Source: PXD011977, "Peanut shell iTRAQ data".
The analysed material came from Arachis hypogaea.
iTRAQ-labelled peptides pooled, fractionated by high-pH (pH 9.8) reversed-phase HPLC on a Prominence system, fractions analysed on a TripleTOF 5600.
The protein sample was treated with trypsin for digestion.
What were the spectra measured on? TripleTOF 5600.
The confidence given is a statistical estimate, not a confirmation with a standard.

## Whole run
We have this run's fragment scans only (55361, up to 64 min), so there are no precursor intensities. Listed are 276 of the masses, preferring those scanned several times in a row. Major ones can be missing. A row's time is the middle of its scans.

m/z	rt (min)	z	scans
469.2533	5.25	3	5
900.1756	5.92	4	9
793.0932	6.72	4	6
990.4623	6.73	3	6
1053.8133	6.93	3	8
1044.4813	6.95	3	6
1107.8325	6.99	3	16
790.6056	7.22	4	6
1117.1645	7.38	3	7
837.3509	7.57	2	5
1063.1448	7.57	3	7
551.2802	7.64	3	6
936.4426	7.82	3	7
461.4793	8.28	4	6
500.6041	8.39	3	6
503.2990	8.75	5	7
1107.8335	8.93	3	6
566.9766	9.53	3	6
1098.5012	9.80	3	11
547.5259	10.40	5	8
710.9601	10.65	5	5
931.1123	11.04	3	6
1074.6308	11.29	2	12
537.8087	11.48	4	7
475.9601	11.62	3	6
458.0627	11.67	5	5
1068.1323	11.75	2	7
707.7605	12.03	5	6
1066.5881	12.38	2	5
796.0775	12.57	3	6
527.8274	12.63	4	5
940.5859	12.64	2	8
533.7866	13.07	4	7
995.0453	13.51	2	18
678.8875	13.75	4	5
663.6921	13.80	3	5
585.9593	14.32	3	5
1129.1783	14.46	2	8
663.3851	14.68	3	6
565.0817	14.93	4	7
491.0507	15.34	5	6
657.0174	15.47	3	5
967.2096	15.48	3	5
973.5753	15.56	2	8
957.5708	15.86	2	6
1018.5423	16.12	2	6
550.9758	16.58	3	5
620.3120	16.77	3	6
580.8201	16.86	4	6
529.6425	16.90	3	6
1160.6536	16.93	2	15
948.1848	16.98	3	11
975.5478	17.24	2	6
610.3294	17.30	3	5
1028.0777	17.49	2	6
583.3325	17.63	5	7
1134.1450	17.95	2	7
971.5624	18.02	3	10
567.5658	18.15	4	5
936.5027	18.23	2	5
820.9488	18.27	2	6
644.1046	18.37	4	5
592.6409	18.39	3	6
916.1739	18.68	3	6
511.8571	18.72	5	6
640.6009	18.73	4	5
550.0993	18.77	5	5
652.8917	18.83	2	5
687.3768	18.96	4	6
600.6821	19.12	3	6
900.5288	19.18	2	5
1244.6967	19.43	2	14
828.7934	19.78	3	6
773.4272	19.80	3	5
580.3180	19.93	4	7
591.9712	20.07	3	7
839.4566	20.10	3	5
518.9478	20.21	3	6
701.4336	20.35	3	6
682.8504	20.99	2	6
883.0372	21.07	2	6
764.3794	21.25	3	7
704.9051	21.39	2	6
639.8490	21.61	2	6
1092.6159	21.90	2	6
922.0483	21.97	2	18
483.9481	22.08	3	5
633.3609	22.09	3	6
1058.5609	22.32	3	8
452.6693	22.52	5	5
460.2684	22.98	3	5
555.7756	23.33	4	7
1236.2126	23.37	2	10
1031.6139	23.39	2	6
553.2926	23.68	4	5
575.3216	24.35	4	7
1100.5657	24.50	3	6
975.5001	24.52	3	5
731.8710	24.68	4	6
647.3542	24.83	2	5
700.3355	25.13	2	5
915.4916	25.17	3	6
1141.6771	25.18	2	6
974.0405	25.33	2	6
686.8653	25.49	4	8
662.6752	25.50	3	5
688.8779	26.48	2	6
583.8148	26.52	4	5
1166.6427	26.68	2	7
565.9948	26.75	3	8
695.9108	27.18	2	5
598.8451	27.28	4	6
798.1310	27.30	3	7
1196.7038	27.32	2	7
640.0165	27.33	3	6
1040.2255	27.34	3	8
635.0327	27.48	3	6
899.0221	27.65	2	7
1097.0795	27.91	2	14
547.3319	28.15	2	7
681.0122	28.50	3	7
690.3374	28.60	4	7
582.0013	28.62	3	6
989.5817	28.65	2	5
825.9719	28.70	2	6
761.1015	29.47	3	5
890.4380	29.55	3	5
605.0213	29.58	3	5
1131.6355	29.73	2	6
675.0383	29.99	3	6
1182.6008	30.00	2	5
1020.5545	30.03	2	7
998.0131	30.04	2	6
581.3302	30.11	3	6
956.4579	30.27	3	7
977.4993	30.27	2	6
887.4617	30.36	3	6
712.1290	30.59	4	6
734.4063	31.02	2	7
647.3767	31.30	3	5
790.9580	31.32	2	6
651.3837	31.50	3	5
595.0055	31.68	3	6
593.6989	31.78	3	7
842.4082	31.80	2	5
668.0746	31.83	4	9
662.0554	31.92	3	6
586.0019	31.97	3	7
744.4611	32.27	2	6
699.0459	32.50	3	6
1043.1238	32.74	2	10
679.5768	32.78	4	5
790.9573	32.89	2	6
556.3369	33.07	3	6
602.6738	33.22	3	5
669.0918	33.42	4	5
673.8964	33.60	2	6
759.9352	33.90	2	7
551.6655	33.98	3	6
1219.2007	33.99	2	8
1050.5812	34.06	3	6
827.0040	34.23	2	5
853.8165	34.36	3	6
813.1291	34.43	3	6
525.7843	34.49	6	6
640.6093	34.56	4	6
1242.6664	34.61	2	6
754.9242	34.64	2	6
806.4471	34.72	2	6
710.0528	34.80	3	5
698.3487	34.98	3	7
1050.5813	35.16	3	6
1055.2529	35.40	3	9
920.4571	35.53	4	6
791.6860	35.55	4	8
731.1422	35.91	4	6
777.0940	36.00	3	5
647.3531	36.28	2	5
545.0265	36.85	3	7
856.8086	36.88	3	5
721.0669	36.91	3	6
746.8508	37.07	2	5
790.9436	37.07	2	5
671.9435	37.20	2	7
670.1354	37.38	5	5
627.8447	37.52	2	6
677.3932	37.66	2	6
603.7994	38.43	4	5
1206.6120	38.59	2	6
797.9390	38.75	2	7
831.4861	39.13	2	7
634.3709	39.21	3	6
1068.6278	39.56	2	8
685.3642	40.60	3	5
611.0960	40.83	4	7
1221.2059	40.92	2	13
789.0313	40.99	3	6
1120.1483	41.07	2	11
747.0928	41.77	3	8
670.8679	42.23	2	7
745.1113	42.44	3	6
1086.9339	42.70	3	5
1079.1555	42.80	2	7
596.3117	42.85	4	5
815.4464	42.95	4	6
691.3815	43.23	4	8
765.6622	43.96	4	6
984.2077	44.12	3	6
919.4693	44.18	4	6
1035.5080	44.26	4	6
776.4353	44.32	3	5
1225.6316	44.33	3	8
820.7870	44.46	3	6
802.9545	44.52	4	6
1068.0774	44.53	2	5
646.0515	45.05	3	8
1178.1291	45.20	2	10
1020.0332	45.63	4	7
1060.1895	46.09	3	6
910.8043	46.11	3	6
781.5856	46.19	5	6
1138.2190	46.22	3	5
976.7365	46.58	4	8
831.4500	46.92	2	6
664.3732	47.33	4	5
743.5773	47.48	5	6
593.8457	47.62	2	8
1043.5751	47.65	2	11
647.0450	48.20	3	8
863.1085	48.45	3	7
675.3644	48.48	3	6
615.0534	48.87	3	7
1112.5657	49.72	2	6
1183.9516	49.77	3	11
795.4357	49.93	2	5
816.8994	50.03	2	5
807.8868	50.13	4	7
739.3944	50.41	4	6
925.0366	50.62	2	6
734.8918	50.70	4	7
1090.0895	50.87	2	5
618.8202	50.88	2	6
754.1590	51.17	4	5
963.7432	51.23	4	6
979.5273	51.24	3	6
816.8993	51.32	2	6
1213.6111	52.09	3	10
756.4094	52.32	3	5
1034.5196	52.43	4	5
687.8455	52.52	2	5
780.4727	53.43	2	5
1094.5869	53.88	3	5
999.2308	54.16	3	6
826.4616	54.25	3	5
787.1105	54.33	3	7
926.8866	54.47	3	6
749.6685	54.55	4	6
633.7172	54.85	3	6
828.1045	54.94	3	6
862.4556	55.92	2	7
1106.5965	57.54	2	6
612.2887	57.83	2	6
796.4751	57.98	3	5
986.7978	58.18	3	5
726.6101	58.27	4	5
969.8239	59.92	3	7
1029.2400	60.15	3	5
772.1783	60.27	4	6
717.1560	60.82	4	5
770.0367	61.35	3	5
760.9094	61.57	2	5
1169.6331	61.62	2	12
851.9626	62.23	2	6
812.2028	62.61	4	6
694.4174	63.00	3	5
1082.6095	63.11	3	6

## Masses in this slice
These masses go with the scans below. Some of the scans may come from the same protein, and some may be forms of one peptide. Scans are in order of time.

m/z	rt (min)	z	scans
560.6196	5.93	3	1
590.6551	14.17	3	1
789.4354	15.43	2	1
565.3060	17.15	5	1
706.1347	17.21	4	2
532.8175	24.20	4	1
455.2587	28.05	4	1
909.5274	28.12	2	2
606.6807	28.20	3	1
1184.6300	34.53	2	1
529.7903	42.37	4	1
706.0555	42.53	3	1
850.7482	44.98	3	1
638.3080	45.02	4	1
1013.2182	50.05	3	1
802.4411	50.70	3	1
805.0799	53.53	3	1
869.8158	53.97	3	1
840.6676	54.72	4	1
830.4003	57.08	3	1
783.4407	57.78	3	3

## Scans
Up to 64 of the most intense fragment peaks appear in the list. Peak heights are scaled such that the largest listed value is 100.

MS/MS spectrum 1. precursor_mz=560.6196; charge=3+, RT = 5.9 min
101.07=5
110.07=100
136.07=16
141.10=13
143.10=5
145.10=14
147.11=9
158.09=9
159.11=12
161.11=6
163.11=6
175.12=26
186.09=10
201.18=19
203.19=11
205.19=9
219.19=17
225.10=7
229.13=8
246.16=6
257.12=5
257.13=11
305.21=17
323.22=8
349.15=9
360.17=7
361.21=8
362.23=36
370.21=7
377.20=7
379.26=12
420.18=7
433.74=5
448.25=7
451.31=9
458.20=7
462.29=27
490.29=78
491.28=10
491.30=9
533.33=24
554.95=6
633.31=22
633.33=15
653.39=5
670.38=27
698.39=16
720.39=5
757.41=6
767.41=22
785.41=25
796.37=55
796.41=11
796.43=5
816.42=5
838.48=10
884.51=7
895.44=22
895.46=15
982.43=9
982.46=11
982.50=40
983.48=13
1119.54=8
Peptide matches: {"(itraq8)-GQAHSVYGQAMAR": "high, 99%"}
Fragment matches:
110.07,imm H
490.29,b2
796.37,y7
362.23,b1
462.29,a2
175.12,y1
785.41,b5
533.33,a3
767.41,b5-H2O
895.44,y8
633.31,y6
136.07,imm Y
698.39,b4
982.46,y9
186.09,internal GQ
158.09,y1-NH3
1119.54,y10
420.18,internal YGQA
225.10,internal HS
884.51,b6
377.20,y3
360.17,y3-NH3
554.95,precursor-NH3(3+)
246.16,y2
101.07,imm Q
433.74,b6-H2O(2+)

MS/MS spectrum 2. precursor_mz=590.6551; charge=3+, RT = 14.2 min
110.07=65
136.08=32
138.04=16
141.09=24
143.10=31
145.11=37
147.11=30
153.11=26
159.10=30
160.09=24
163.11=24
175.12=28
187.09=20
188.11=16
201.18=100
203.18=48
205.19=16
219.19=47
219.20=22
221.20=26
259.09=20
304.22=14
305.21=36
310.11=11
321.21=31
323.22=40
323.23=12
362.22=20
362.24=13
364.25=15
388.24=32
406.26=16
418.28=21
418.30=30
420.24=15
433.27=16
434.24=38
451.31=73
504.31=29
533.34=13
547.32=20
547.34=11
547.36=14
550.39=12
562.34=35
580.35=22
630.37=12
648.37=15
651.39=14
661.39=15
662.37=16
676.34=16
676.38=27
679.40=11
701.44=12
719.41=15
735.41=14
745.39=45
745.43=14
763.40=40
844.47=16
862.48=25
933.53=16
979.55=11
Peptide matches: {"(itraq8)-LEESVAGEAEK(itraq8)": "high, 99%"}
Fragment matches:
451.31,y1
745.39,b4-H2O
763.40,b4
305.21,tag ion
562.34,y2-H2O
418.30,b1
676.38,b3
862.48,b5
580.35,y2
844.47,b5-H2O
933.53,b6
651.39,y3
735.41,a4
547.34,b2

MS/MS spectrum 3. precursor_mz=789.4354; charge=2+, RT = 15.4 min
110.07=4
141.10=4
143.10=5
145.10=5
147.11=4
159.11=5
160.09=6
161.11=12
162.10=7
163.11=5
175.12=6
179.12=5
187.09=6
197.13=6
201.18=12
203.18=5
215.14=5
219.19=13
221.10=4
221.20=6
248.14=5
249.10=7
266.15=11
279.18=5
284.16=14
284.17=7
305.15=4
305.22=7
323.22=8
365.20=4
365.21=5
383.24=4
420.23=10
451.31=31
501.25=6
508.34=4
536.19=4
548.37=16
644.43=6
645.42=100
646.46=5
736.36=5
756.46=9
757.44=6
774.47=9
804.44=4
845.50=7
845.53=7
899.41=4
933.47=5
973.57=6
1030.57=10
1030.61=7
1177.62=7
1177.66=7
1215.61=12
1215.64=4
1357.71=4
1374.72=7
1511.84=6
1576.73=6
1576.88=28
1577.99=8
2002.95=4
Peptide matches: {"LTSVFGGAAEPPK(itraq8)": "high, 99%"}
Fragment matches:
645.42,y3
451.31,y1
548.37,y2
284.16,b3-H2O
1030.57,y8
774.47,y4
756.46,y4-H2O
845.50,y5
1177.66,y9
757.44,y4-NH3
973.57,y7
197.13,b2-H2O
933.47,b10
215.14,b2
804.44,b9

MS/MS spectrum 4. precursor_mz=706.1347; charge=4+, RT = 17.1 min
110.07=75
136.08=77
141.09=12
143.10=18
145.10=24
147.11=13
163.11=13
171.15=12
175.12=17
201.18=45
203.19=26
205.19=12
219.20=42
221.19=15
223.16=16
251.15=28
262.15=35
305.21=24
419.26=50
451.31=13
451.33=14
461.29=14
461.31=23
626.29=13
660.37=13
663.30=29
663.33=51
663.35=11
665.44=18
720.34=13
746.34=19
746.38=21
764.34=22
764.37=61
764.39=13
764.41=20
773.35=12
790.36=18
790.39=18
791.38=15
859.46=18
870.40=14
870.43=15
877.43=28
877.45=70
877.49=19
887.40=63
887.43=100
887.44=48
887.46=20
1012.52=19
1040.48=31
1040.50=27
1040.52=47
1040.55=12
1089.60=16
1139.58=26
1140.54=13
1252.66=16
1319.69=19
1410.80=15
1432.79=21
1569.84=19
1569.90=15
Peptide matches: {"(itraq8)-NEDTLYVIHIK(itraq8)PPQSSESR": "high, 99%"}
Fragment matches:
887.43,y8
136.08,imm Y
110.07,imm H
877.45,b5
764.37,b4
663.33,b3
419.26,b1
1040.52,b6
262.15,y2
251.15,internal IH
1139.58,b7
305.21,tag ion
1432.79,y10
1569.84,y11
1012.52,a6
746.34,b4-H2O
790.36,y7
175.12,y1
1252.66,b8
870.40,y8-NH3
660.37,y9(2+)
773.35,y7-NH3

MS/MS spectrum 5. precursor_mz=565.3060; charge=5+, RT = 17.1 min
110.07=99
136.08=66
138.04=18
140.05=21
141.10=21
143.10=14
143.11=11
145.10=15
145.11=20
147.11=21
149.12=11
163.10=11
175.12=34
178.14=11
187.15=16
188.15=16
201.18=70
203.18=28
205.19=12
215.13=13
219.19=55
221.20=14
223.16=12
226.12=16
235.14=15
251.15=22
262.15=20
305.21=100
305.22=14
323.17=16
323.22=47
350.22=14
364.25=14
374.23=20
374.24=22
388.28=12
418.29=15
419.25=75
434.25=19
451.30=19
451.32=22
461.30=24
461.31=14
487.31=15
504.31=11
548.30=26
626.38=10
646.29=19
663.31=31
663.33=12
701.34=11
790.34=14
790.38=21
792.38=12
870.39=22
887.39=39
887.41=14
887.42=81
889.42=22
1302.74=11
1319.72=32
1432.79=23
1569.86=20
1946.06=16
Peptide matches: {"(itraq8)-NEDTLYVIHIK(itraq8)PPQSSESR as its M+1 isotope": "high, 99%"}
Fragment matches:
110.07,imm H
887.42,y8
419.25,b1
136.08,imm Y
175.12,y1
1319.72,y9
548.30,b2
1432.79,y10
870.39,y8-NH3
790.38,y7
1569.86,y11
262.15,y2
646.29,b3-NH3
323.17,internal PPQ
350.22,internal VIH
663.33,b3

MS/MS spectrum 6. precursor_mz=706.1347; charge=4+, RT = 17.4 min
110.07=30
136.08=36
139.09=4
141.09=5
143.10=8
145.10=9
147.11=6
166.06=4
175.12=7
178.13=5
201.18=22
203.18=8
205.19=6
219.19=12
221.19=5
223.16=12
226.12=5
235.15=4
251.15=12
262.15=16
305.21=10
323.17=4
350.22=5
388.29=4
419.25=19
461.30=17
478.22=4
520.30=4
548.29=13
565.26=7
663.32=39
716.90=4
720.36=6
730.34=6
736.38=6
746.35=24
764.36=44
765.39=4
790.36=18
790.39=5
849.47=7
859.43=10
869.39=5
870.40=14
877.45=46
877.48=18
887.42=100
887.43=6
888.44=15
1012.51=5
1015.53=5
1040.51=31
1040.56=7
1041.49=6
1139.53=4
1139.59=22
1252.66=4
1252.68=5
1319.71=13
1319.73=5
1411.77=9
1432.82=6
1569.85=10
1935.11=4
Same precursor as scan 4 and at about the same time. The peaks in common include scan 4's b6, b7, b8, y1, y2, y7, y8 and y11.
Peptide matches: {"(itraq8)-NEDTLYVIHIK(itraq8)PPQSSESR": "high, 99%"}
Fragment matches:
887.42,y8
877.45,b5
764.36,b4
663.32,b3
136.08,imm Y
1040.51,b6
110.07,imm H
746.35,b4-H2O
1139.59,b7
419.25,b1
790.36,y7
262.15,y2
870.40,y8-NH3
548.29,b2
251.15,internal IH
223.16,internal IH-CO
305.21,tag ion
1569.85,y11
175.12,y1
565.26,y5
1432.82,y10
226.12,internal PQ
350.22,internal VIH
1319.73,y9
1252.68,b8
478.22,y4
716.90,y10(2+)
1935.11,b11
520.30,a2
323.17,internal PPQ

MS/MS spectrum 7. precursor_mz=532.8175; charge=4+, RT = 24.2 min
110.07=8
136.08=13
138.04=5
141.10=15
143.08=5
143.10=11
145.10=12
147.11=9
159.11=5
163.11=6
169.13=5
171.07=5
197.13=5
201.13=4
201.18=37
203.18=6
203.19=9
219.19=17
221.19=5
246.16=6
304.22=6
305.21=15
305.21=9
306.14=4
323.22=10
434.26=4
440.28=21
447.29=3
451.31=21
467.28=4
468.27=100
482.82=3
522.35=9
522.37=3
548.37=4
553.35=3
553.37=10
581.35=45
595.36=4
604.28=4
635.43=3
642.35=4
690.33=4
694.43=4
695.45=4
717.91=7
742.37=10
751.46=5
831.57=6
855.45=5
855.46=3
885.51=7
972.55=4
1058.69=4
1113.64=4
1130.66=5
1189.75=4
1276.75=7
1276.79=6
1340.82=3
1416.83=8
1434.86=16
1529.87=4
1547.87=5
Peptide matches: {"(itraq8)-YLLGTSMARPVIAK(itraq8)": "high, 99%"}
Fragment matches:
468.27,b1
581.35,b2
451.31,y1
440.28,a1
1434.86,y11
136.08,imm Y
553.37,a2
305.21,tag ion
522.35,y2
1416.83,y11-H2O
717.91,y11(2+)
831.57,y5
1276.79,y9
197.13,internal PV
751.46,b4
169.13,internal PV-CO
694.43,b3
1058.69,y7
1189.75,y8
635.43,y3

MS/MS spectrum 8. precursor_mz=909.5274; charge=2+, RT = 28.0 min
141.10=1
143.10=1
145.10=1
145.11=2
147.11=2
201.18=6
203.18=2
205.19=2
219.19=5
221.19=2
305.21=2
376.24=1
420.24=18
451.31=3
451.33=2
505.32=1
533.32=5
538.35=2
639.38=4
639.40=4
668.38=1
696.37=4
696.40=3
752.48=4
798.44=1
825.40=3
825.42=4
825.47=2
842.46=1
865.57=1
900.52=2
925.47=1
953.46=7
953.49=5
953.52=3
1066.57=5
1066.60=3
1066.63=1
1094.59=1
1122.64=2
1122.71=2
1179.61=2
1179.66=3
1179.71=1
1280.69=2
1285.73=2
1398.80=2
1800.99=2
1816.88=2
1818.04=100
Peptide matches: {"(itraq8)-DLYEQIITSK(itraq8)": "high, 99%"}
Fragment matches:
1818.04,precursor
420.24,b1
533.32,b2
1066.57,b6
953.49,b5
752.48,y4
639.40,y3
825.42,b4
1179.66,b7
696.40,b3
538.35,y2
451.33,y1
1280.69,b8
900.52,precursor-H2O(2+)
305.21,tag ion
1398.80,y9
1285.73,y8
865.57,y5
505.32,a2

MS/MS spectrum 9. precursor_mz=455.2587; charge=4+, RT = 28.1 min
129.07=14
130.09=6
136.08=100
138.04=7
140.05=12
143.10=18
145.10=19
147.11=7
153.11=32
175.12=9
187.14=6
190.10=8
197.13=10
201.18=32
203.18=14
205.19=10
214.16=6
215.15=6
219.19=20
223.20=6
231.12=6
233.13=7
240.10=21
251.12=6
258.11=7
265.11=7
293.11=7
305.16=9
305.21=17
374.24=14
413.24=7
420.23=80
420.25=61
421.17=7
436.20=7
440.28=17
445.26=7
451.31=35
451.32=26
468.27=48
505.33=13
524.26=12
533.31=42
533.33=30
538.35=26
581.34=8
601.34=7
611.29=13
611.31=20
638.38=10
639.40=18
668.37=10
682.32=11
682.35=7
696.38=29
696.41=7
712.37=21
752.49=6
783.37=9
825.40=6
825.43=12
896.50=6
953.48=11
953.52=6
Same neutral mass as scan 8, in a different charge state and at about the same time. Recurring here: that scan's b2, b3, b4, b5, y1, y2, y3 and y4.
Peptide matches: {"(itraq8)-DLYEQIITSK(itraq8)": "high, 99%"}
Fragment matches:
136.08,imm Y
533.33,b2
696.38,b3
538.35,y2
451.32,y1
639.40,y3
305.21,tag ion
505.33,a2
825.43,b4
953.48,b5
752.49,y4

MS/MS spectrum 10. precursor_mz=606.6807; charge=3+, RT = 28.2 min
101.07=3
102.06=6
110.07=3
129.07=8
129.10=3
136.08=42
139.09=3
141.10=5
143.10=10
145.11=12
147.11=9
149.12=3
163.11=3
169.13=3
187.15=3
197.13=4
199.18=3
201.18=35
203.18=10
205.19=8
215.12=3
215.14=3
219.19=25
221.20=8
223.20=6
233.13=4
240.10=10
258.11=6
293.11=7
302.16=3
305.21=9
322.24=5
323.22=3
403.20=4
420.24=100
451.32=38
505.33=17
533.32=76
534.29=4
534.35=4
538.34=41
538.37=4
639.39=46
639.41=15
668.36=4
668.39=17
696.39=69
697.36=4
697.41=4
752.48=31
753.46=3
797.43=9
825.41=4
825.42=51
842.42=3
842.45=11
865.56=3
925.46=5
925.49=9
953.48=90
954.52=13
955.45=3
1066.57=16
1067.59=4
The same neutral mass as scan 9, in a different charge state and at about the same time. The peaks in common include scan 9's b2, b3, b4, b5, y1, y2, y3 and y4.
Peptide matches: {"(itraq8)-DLYEQIITSK(itraq8)": "high, 99%"}
Fragment matches:
420.24,b1
953.48,b5
533.32,b2
696.39,b3
825.42,b4
639.39,y3
136.08,imm Y
538.34,y2
451.32,y1
752.48,y4
668.39,a3
505.33,a2
1066.57,b6
305.21,tag ion
925.49,a5
797.43,a4
197.13,internal IT-H2O
215.14,internal IT
865.56,y5

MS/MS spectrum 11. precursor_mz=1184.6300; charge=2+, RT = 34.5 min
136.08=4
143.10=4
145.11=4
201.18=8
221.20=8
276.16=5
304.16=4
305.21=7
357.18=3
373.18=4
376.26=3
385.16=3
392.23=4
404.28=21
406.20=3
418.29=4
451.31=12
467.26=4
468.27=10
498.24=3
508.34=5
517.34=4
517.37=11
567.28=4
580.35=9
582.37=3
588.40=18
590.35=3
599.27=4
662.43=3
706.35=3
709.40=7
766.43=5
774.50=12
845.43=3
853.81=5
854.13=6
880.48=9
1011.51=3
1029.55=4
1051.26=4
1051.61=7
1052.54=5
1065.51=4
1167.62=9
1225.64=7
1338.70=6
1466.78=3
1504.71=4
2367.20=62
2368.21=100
Peptide matches: {"(itraq8)-YLQGNMVDLSFSEEK(itraq8)": "fairly high, 90%"}
Fragment matches:
2368.21,precursor
451.31,y1
468.27,b1
580.35,y2
880.48,b5
709.40,y3
305.21,tag ion
1338.70,b9
766.43,b4
136.08,imm Y
1011.51,b6

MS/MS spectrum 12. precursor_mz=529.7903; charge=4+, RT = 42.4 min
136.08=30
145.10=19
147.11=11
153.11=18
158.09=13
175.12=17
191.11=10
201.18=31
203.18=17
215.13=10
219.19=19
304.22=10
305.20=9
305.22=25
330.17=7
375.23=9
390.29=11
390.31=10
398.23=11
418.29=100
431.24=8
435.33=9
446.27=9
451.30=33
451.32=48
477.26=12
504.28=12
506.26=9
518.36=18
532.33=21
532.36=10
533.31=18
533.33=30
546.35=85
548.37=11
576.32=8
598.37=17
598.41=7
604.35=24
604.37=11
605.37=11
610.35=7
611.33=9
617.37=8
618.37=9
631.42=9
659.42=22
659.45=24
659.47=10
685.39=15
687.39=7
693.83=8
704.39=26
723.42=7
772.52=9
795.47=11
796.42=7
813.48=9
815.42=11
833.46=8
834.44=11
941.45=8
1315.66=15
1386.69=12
Peptide matches: {"(itraq8)-LNVVAPWREWDITGR": "high, 99%"}
Fragment matches:
418.29,b1
532.33,b2
175.12,y1
685.39,b9(2+)
1315.66,y10
158.09,y1-NH3
1386.69,y11
390.29,a1
446.27,y4

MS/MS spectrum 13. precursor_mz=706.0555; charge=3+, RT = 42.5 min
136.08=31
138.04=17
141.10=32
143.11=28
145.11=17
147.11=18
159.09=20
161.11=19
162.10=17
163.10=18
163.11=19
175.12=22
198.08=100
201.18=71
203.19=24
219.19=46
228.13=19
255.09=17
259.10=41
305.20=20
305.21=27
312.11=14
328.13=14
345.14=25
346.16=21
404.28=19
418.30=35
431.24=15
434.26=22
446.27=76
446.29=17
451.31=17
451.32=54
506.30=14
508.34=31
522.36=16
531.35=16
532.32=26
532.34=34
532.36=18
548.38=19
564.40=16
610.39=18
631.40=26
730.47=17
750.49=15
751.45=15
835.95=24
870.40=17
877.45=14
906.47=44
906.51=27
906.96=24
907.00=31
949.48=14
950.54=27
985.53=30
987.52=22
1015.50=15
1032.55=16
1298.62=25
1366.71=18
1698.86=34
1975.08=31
Same neutral mass as scan 12, at another charge and at about the same time. Recurring here: scan 12's b1, b2, y1 and y4.
Peptide matches: {"(itraq8)-LNVVAPWREWDITGR": "fairly high, 90%"}
Fragment matches:
446.27,y4
418.30,b1
532.34,b2
1698.86,y14
1298.62,y10-NH3
835.95,b11(2+)
175.12,y1
159.09,imm W
730.47,b4
1015.50,y8-NH3

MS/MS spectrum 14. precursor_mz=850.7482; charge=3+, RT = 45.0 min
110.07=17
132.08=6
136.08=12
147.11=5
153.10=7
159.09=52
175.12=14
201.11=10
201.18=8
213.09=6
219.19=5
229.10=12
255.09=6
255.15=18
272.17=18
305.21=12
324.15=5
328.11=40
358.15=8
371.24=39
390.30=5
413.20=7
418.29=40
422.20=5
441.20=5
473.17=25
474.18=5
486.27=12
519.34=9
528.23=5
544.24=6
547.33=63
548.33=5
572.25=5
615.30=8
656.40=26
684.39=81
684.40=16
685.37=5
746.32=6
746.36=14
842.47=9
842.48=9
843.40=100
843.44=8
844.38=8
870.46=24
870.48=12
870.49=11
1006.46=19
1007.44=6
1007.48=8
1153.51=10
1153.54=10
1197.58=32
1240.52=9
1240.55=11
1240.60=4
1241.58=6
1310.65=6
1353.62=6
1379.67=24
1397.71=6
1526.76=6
Peptide matches: {"(itraq8)-IEHWPDDLSFYPMEDVPR": "high, 99%"}
Fragment matches:
843.40,y7
547.33,b2
159.09,imm W
418.29,b1
328.11,internal PDD
371.24,y3
1197.58,b7
656.40,a3
473.17,internal PMED
1379.67,b9-H2O
1006.46,y8
255.15,y2-NH3
272.17,y2
110.07,imm H
684.40,b3
175.12,y1
746.36,y6
229.10,internal PM
305.21,tag ion
870.48,b4
136.08,imm Y
486.27,y4
1240.55,y10
201.11,internal PM-CO
1153.54,y9
842.48,a4
519.34,a2
615.30,y5
413.20,y7-H2O(2+)
1310.65,b8
1397.71,b9
1526.76,b10-H2O
213.09,internal PD
528.23,internal PDDLS
422.20,y7(2+)
441.20,internal PDDL
324.15,internal HW
390.30,a1

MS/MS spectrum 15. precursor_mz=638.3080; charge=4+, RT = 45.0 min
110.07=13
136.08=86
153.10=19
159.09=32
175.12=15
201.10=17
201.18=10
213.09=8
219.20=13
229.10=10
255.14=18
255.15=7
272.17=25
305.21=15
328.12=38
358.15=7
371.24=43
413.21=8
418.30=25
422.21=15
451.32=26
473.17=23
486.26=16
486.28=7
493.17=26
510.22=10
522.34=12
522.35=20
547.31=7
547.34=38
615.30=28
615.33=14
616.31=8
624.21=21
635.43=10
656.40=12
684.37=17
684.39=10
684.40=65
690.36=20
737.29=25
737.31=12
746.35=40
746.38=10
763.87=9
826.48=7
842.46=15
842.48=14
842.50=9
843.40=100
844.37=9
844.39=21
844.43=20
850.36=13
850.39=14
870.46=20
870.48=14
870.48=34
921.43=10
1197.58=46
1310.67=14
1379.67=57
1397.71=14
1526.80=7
Same neutral mass as scan 14, at another charge and at about the same time. The peaks in common include scan 14's b9, y1, y2, y3, y5, y6, y7 and y7(2+).
Peptide matches: {"(itraq8)-IEHWPDDLSFYPMEDVPR": "high, 99%"}
Fragment matches:
843.40,y7
136.08,imm Y
684.40,b3
1379.67,b9-H2O
1197.58,b7
371.24,y3
746.35,y6
547.34,b2
328.12,internal PDD
159.09,imm W
615.30,y5
272.17,y2
418.30,b1
473.17,internal PMED
690.36,b9-H2O(2+)
255.14,y2-NH3
201.10,internal PM-CO
486.26,y4
175.12,y1
305.21,tag ion
422.21,y7(2+)
870.48,b4
1310.67,b8
1397.71,b9
842.48,a4
110.07,imm H
656.40,a3
229.10,internal PM
763.87,b10-H2O(2+)
213.09,internal PD
358.15,internal PME

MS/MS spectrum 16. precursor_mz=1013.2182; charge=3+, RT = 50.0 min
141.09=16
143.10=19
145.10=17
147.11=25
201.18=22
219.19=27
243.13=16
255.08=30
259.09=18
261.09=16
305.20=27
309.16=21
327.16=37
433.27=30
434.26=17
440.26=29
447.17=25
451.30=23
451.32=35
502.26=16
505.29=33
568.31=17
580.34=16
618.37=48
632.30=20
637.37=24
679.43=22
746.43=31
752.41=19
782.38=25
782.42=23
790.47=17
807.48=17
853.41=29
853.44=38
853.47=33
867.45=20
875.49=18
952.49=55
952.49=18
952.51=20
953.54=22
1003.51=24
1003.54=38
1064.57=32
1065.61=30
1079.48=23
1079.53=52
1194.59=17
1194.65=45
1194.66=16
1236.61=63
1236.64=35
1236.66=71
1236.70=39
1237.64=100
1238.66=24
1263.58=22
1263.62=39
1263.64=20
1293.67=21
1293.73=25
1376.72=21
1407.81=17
Peptide matches: {"(itraq8)-QYADAVIEVLPTQLIPDDN(deam)EGK(itraq8)": "medium, 80%"}
Fragment matches:
1079.53,y7
1194.65,b8
853.44,b5
451.32,y1
433.27,b1
1065.61,b7
1293.73,b9
637.37,y3
782.42,b4
867.45,y5
952.51,b6
752.41,y4

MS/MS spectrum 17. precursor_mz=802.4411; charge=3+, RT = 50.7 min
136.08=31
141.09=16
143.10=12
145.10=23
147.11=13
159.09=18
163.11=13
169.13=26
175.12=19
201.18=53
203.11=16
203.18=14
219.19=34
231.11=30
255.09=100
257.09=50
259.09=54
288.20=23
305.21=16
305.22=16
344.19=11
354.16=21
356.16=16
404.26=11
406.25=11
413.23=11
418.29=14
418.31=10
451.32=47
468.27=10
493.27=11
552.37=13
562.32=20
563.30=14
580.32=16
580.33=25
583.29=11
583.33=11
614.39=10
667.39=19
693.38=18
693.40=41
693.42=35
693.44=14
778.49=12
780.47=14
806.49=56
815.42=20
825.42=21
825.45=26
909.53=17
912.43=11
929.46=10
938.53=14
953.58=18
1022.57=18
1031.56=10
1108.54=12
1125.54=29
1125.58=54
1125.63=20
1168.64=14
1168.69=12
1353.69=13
Peptide matches: {"(itraq8)-TSSIIFVDLPVNTGFTYAR": "high, 99%"}
Fragment matches:
806.49,b5
1125.58,y10
693.40,b4
136.08,imm Y
562.32,b3-H2O
815.42,y7
175.12,y1
953.58,b6
580.32,b3
563.30,y10(2+)
1353.69,y12
1108.54,y10-NH3
912.43,y8-NH3
406.25,b1
929.46,y8

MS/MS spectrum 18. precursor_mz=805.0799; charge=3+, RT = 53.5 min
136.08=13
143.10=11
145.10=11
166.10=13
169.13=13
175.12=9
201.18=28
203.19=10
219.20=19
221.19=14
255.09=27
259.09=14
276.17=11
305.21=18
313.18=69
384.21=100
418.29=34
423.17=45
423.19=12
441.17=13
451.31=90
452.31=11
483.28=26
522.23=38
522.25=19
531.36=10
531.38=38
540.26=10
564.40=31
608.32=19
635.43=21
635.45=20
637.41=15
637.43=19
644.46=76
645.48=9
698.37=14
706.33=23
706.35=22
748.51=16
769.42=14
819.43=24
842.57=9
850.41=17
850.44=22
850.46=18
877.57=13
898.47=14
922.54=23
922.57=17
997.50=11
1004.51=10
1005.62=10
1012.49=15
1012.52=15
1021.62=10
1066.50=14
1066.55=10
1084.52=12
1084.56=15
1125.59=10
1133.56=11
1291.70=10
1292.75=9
Peptide matches: {"(itraq8)-SESLEFSPVENAIGMIETR": "fairly high, 90%"}
Fragment matches:
819.43,y7
706.35,y6
850.44,b5
608.32,b3
1084.56,b7
997.50,b6
276.17,y2
1133.56,y10
1066.55,b7-H2O
1004.51,y9
175.12,y1

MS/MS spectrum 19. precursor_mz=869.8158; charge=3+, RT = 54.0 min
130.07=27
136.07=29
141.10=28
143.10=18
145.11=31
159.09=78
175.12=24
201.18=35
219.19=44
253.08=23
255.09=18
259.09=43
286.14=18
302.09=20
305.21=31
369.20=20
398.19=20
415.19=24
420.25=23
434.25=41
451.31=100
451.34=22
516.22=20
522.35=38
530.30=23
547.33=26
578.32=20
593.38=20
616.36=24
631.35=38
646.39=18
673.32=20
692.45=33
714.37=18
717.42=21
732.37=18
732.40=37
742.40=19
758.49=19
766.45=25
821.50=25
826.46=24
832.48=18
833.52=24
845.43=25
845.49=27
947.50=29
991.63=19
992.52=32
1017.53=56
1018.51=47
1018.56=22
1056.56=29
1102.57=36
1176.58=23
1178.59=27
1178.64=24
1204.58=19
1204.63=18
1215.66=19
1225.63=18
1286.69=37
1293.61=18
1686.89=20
Peptide matches: {"(itraq8)-DPSSPGSLGIAISEAVEVAAK(itraq8) as its M+1 isotope": "high, 99%"}
Fragment matches:
451.31,y1
522.35,y2
1286.69,b11
1102.57,b9
692.45,y4
821.50,y5
845.43,b6
593.38,y3
1686.89,b15
1215.66,b10
991.63,y7

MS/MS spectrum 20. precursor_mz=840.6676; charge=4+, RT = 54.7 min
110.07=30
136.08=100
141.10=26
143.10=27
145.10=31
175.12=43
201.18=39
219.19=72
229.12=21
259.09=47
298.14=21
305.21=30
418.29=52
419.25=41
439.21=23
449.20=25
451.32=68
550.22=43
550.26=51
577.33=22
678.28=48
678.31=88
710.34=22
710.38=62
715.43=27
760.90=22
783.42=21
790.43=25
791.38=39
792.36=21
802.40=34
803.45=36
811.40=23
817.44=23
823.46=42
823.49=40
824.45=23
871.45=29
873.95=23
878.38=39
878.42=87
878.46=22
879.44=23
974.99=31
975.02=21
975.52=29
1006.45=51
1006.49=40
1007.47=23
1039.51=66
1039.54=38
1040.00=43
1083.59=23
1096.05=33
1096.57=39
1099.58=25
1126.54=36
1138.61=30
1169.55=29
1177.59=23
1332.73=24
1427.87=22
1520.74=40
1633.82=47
Peptide matches: {"(itraq8)-NYQIPFAHGMGLISDELYQSLQTNC(cam)R": "high, 99%"}
Fragment matches:
136.08,imm Y
678.31,y5
878.42,y7
1039.51,b16(2+)
710.38,b3
1633.82,b12
175.12,y1
823.46,b4
419.25,b1
1006.49,y8
1520.74,b11
791.38,y6
1096.05,b17(2+)
974.99,b15(2+)
305.21,tag ion
110.07,imm H
1138.61,b7
1169.55,y9
817.44,b12(2+)
1177.59,b18(2+)
760.90,b11(2+)

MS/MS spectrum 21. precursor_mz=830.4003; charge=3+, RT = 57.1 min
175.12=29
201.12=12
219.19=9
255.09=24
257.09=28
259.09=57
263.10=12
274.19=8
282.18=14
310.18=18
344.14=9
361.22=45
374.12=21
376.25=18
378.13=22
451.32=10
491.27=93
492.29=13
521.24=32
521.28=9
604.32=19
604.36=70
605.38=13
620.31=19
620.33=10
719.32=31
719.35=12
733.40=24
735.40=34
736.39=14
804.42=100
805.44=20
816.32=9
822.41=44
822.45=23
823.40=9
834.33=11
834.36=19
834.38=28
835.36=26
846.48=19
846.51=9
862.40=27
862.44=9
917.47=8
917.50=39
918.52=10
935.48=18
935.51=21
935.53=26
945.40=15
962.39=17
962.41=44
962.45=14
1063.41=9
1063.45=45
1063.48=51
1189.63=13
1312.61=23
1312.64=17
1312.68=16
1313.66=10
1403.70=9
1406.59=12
Peptide matches: {"(itraq8)-ADIMSIFDDLTQDDQDSVR as its M+1 isotope": "fairly high, 90%"}
Fragment matches:
804.42,b5-H2O
491.27,b2
604.36,b3
361.22,y3
1063.45,y9
962.41,y8
917.50,b6-H2O
735.40,b4
719.32,y6
175.12,y1
835.36,y7 13C
935.51,b6
604.32,y5
834.36,y7
376.25,b1
1312.64,b9
945.40,y8-NH3
263.10,internal FD
201.12,internal SI
1406.59,y12
274.19,y2

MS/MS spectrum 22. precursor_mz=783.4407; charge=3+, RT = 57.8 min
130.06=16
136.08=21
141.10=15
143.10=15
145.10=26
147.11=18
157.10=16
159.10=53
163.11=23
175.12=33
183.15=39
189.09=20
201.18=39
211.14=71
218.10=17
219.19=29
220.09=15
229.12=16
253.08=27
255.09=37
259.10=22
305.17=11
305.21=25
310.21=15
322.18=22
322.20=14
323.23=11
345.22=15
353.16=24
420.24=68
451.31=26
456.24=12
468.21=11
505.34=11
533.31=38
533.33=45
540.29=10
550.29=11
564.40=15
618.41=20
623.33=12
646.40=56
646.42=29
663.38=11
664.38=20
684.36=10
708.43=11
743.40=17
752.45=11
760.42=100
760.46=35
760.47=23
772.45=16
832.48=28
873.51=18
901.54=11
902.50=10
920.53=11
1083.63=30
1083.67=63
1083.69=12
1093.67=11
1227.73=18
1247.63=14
Peptide matches: {"(itraq8)-N(deam)LLWSTTGSPLIPLVEFR": "high, 99%"}
Fragment matches:
420.24,b1
1083.67,y9
646.40,b3
533.33,b2
175.12,y1
832.48,b4
305.21,tag ion
322.18,y2
618.41,a3
873.51,y7
1227.73,y11
743.40,y6-NH3
310.21,internal PLV
505.34,a2
550.29,y4
663.38,y5
902.50,b5-NH3

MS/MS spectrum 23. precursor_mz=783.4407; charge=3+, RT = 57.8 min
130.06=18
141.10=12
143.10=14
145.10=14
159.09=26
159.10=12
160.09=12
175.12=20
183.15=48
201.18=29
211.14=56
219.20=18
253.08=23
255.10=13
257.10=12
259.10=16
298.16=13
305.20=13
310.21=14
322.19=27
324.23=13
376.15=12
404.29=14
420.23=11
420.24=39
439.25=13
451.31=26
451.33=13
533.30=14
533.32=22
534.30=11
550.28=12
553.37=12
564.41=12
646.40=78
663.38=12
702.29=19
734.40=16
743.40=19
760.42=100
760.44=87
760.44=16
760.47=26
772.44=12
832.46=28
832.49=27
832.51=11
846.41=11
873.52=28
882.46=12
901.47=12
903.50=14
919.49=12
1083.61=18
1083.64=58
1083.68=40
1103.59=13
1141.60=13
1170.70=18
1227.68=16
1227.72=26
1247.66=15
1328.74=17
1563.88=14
The same precursor as scan 22 and at about the same time. The peaks in common include scan 22's b3, b4, y1, y2, y5, y7, y9 and y11.
Peptide matches: {"(itraq8)-N(deam)LLWSTTGSPLIPLVEFR": "high, 99%"}
Fragment matches:
760.44,y6
646.40,b3
1083.64,y9
420.24,b1
873.52,y7
322.19,y2
832.49,b4
159.09,imm W
1227.72,y11
533.32,b2
175.12,y1
743.40,y6-NH3
1170.70,y10
1328.74,y12
1247.66,b9-H2O
310.21,internal PLV
439.25,internal PLVE
324.23,internal PLI
1103.59,b7-H2O
663.38,y5

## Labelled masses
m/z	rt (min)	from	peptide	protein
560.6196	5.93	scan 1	(itraq8)-GQAHSVYGQAMAR	cytokinin dehydrogenase (A0A445ENX5)
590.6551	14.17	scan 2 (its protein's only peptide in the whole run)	(itraq8)-LEESVAGEAEK(itraq8)	Uncharacterized protein (A0A445EV04) (rests on one peptide)
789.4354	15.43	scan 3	LTSVFGGAAEPPK(itraq8)	Phosphoribulokinase (A0A444WVJ5)
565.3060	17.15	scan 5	(itraq8)-NEDTLYVIHIK(itraq8)PPQSSESR as its M+1 isotope	UspA domain-containing protein (A0A445E443)
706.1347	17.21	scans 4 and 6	(itraq8)-NEDTLYVIHIK(itraq8)PPQSSESR	UspA domain-containing protein (A0A445E443)
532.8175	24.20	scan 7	(itraq8)-YLLGTSMARPVIAK(itraq8)	argininosuccinate synthase (A0A444ZK96)
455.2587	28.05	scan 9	(itraq8)-DLYEQIITSK(itraq8)	Phosphoribulokinase (A0A444WVJ5)
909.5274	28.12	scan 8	(itraq8)-DLYEQIITSK(itraq8)	Phosphoribulokinase (A0A444WVJ5)
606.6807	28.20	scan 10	(itraq8)-DLYEQIITSK(itraq8)	Phosphoribulokinase (A0A444WVJ5)
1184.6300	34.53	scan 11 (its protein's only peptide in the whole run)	(itraq8)-YLQGNMVDLSFSEEK(itraq8)	tryptophan synthase (A0A444X989) (rests on one peptide)
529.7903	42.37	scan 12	(itraq8)-LNVVAPWREWDITGR	argininosuccinate synthase (A0A444ZK96)
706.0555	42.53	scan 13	(itraq8)-LNVVAPWREWDITGR	argininosuccinate synthase (A0A444ZK96)
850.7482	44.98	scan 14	(itraq8)-IEHWPDDLSFYPMEDVPR	cytokinin dehydrogenase (A0A445ENX5)
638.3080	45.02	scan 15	(itraq8)-IEHWPDDLSFYPMEDVPR	cytokinin dehydrogenase (A0A445ENX5)
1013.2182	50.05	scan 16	(itraq8)-QYADAVIEVLPTQLIPDDN(deam)EGK(itraq8) (uncertain)	Phosphoribulokinase (A0A444WVJ5), if the peptide is right
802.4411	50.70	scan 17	(itraq8)-TSSIIFVDLPVNTGFTYAR	Serine carboxypeptidase-like (A0A445EK26)
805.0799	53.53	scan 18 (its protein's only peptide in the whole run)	(itraq8)-SESLEFSPVENAIGMIETR	Guanine nucleotide exchange factor SPIKE 1 (A0A444Z331) (rests on one peptide)
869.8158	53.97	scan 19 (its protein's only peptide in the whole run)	(itraq8)-DPSSPGSLGIAISEAVEVAAK(itraq8) as its M+1 isotope	tryptophan synthase (A0A444X989) (rests on one peptide)
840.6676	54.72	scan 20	(itraq8)-NYQIPFAHGMGLISDELYQSLQTNC(cam)R	Serine carboxypeptidase-like (A0A445EK26)
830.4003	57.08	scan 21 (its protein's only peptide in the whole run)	(itraq8)-ADIMSIFDDLTQDDQDSVR as its M+1 isotope	Serine/threonine-protein phosphatase 2A 65 kDa regulatory subunit A beta isoform (A0A444XUZ9) (rests on one peptide)
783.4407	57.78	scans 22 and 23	(itraq8)-N(deam)LLWSTTGSPLIPLVEFR	a variant or close relative of UspA domain-containing protein (A0A445E443)

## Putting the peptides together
- Scans 1, 14 and 15: 2 peptides of cytokinin dehydrogenase (Ahy_A01g001621, A0A445ENX5). These scans cover residues 106-118 and 299-316 of its 532 residues.
- Scans 3, 8, 9 and 10: 2 peptides of Phosphoribulokinase (Ahy_Scaffold1g107368, A0A444WVJ5). These scans cover residues 85-97 and 392-401 of its 411 residues. Scan 16 may belong here too.
- Scans 4, 5, 6, 22 and 23: 2 peptides of UspA domain-containing protein (Ahy_A03g016709, A0A445E443) or of its close relatives.
- Scans 7, 12 and 13: 2 peptides of argininosuccinate synthase (Ahy_B04g071220, A0A444ZK96). These scans cover residues 169-182 and 225-239 of its 486 residues.
- Scans 11 and 19: 2 peptides of tryptophan synthase (Ahy_B10g105933, A0A444X989). These scans cover residues 247-267 and 474-488 of its 501 residues.
- Scans 17 and 20: 2 peptides of Serine carboxypeptidase-like (Ahy_A01g000368, A0A445EK26). These scans cover residues 143-161 and 245-270 of its 500 residues.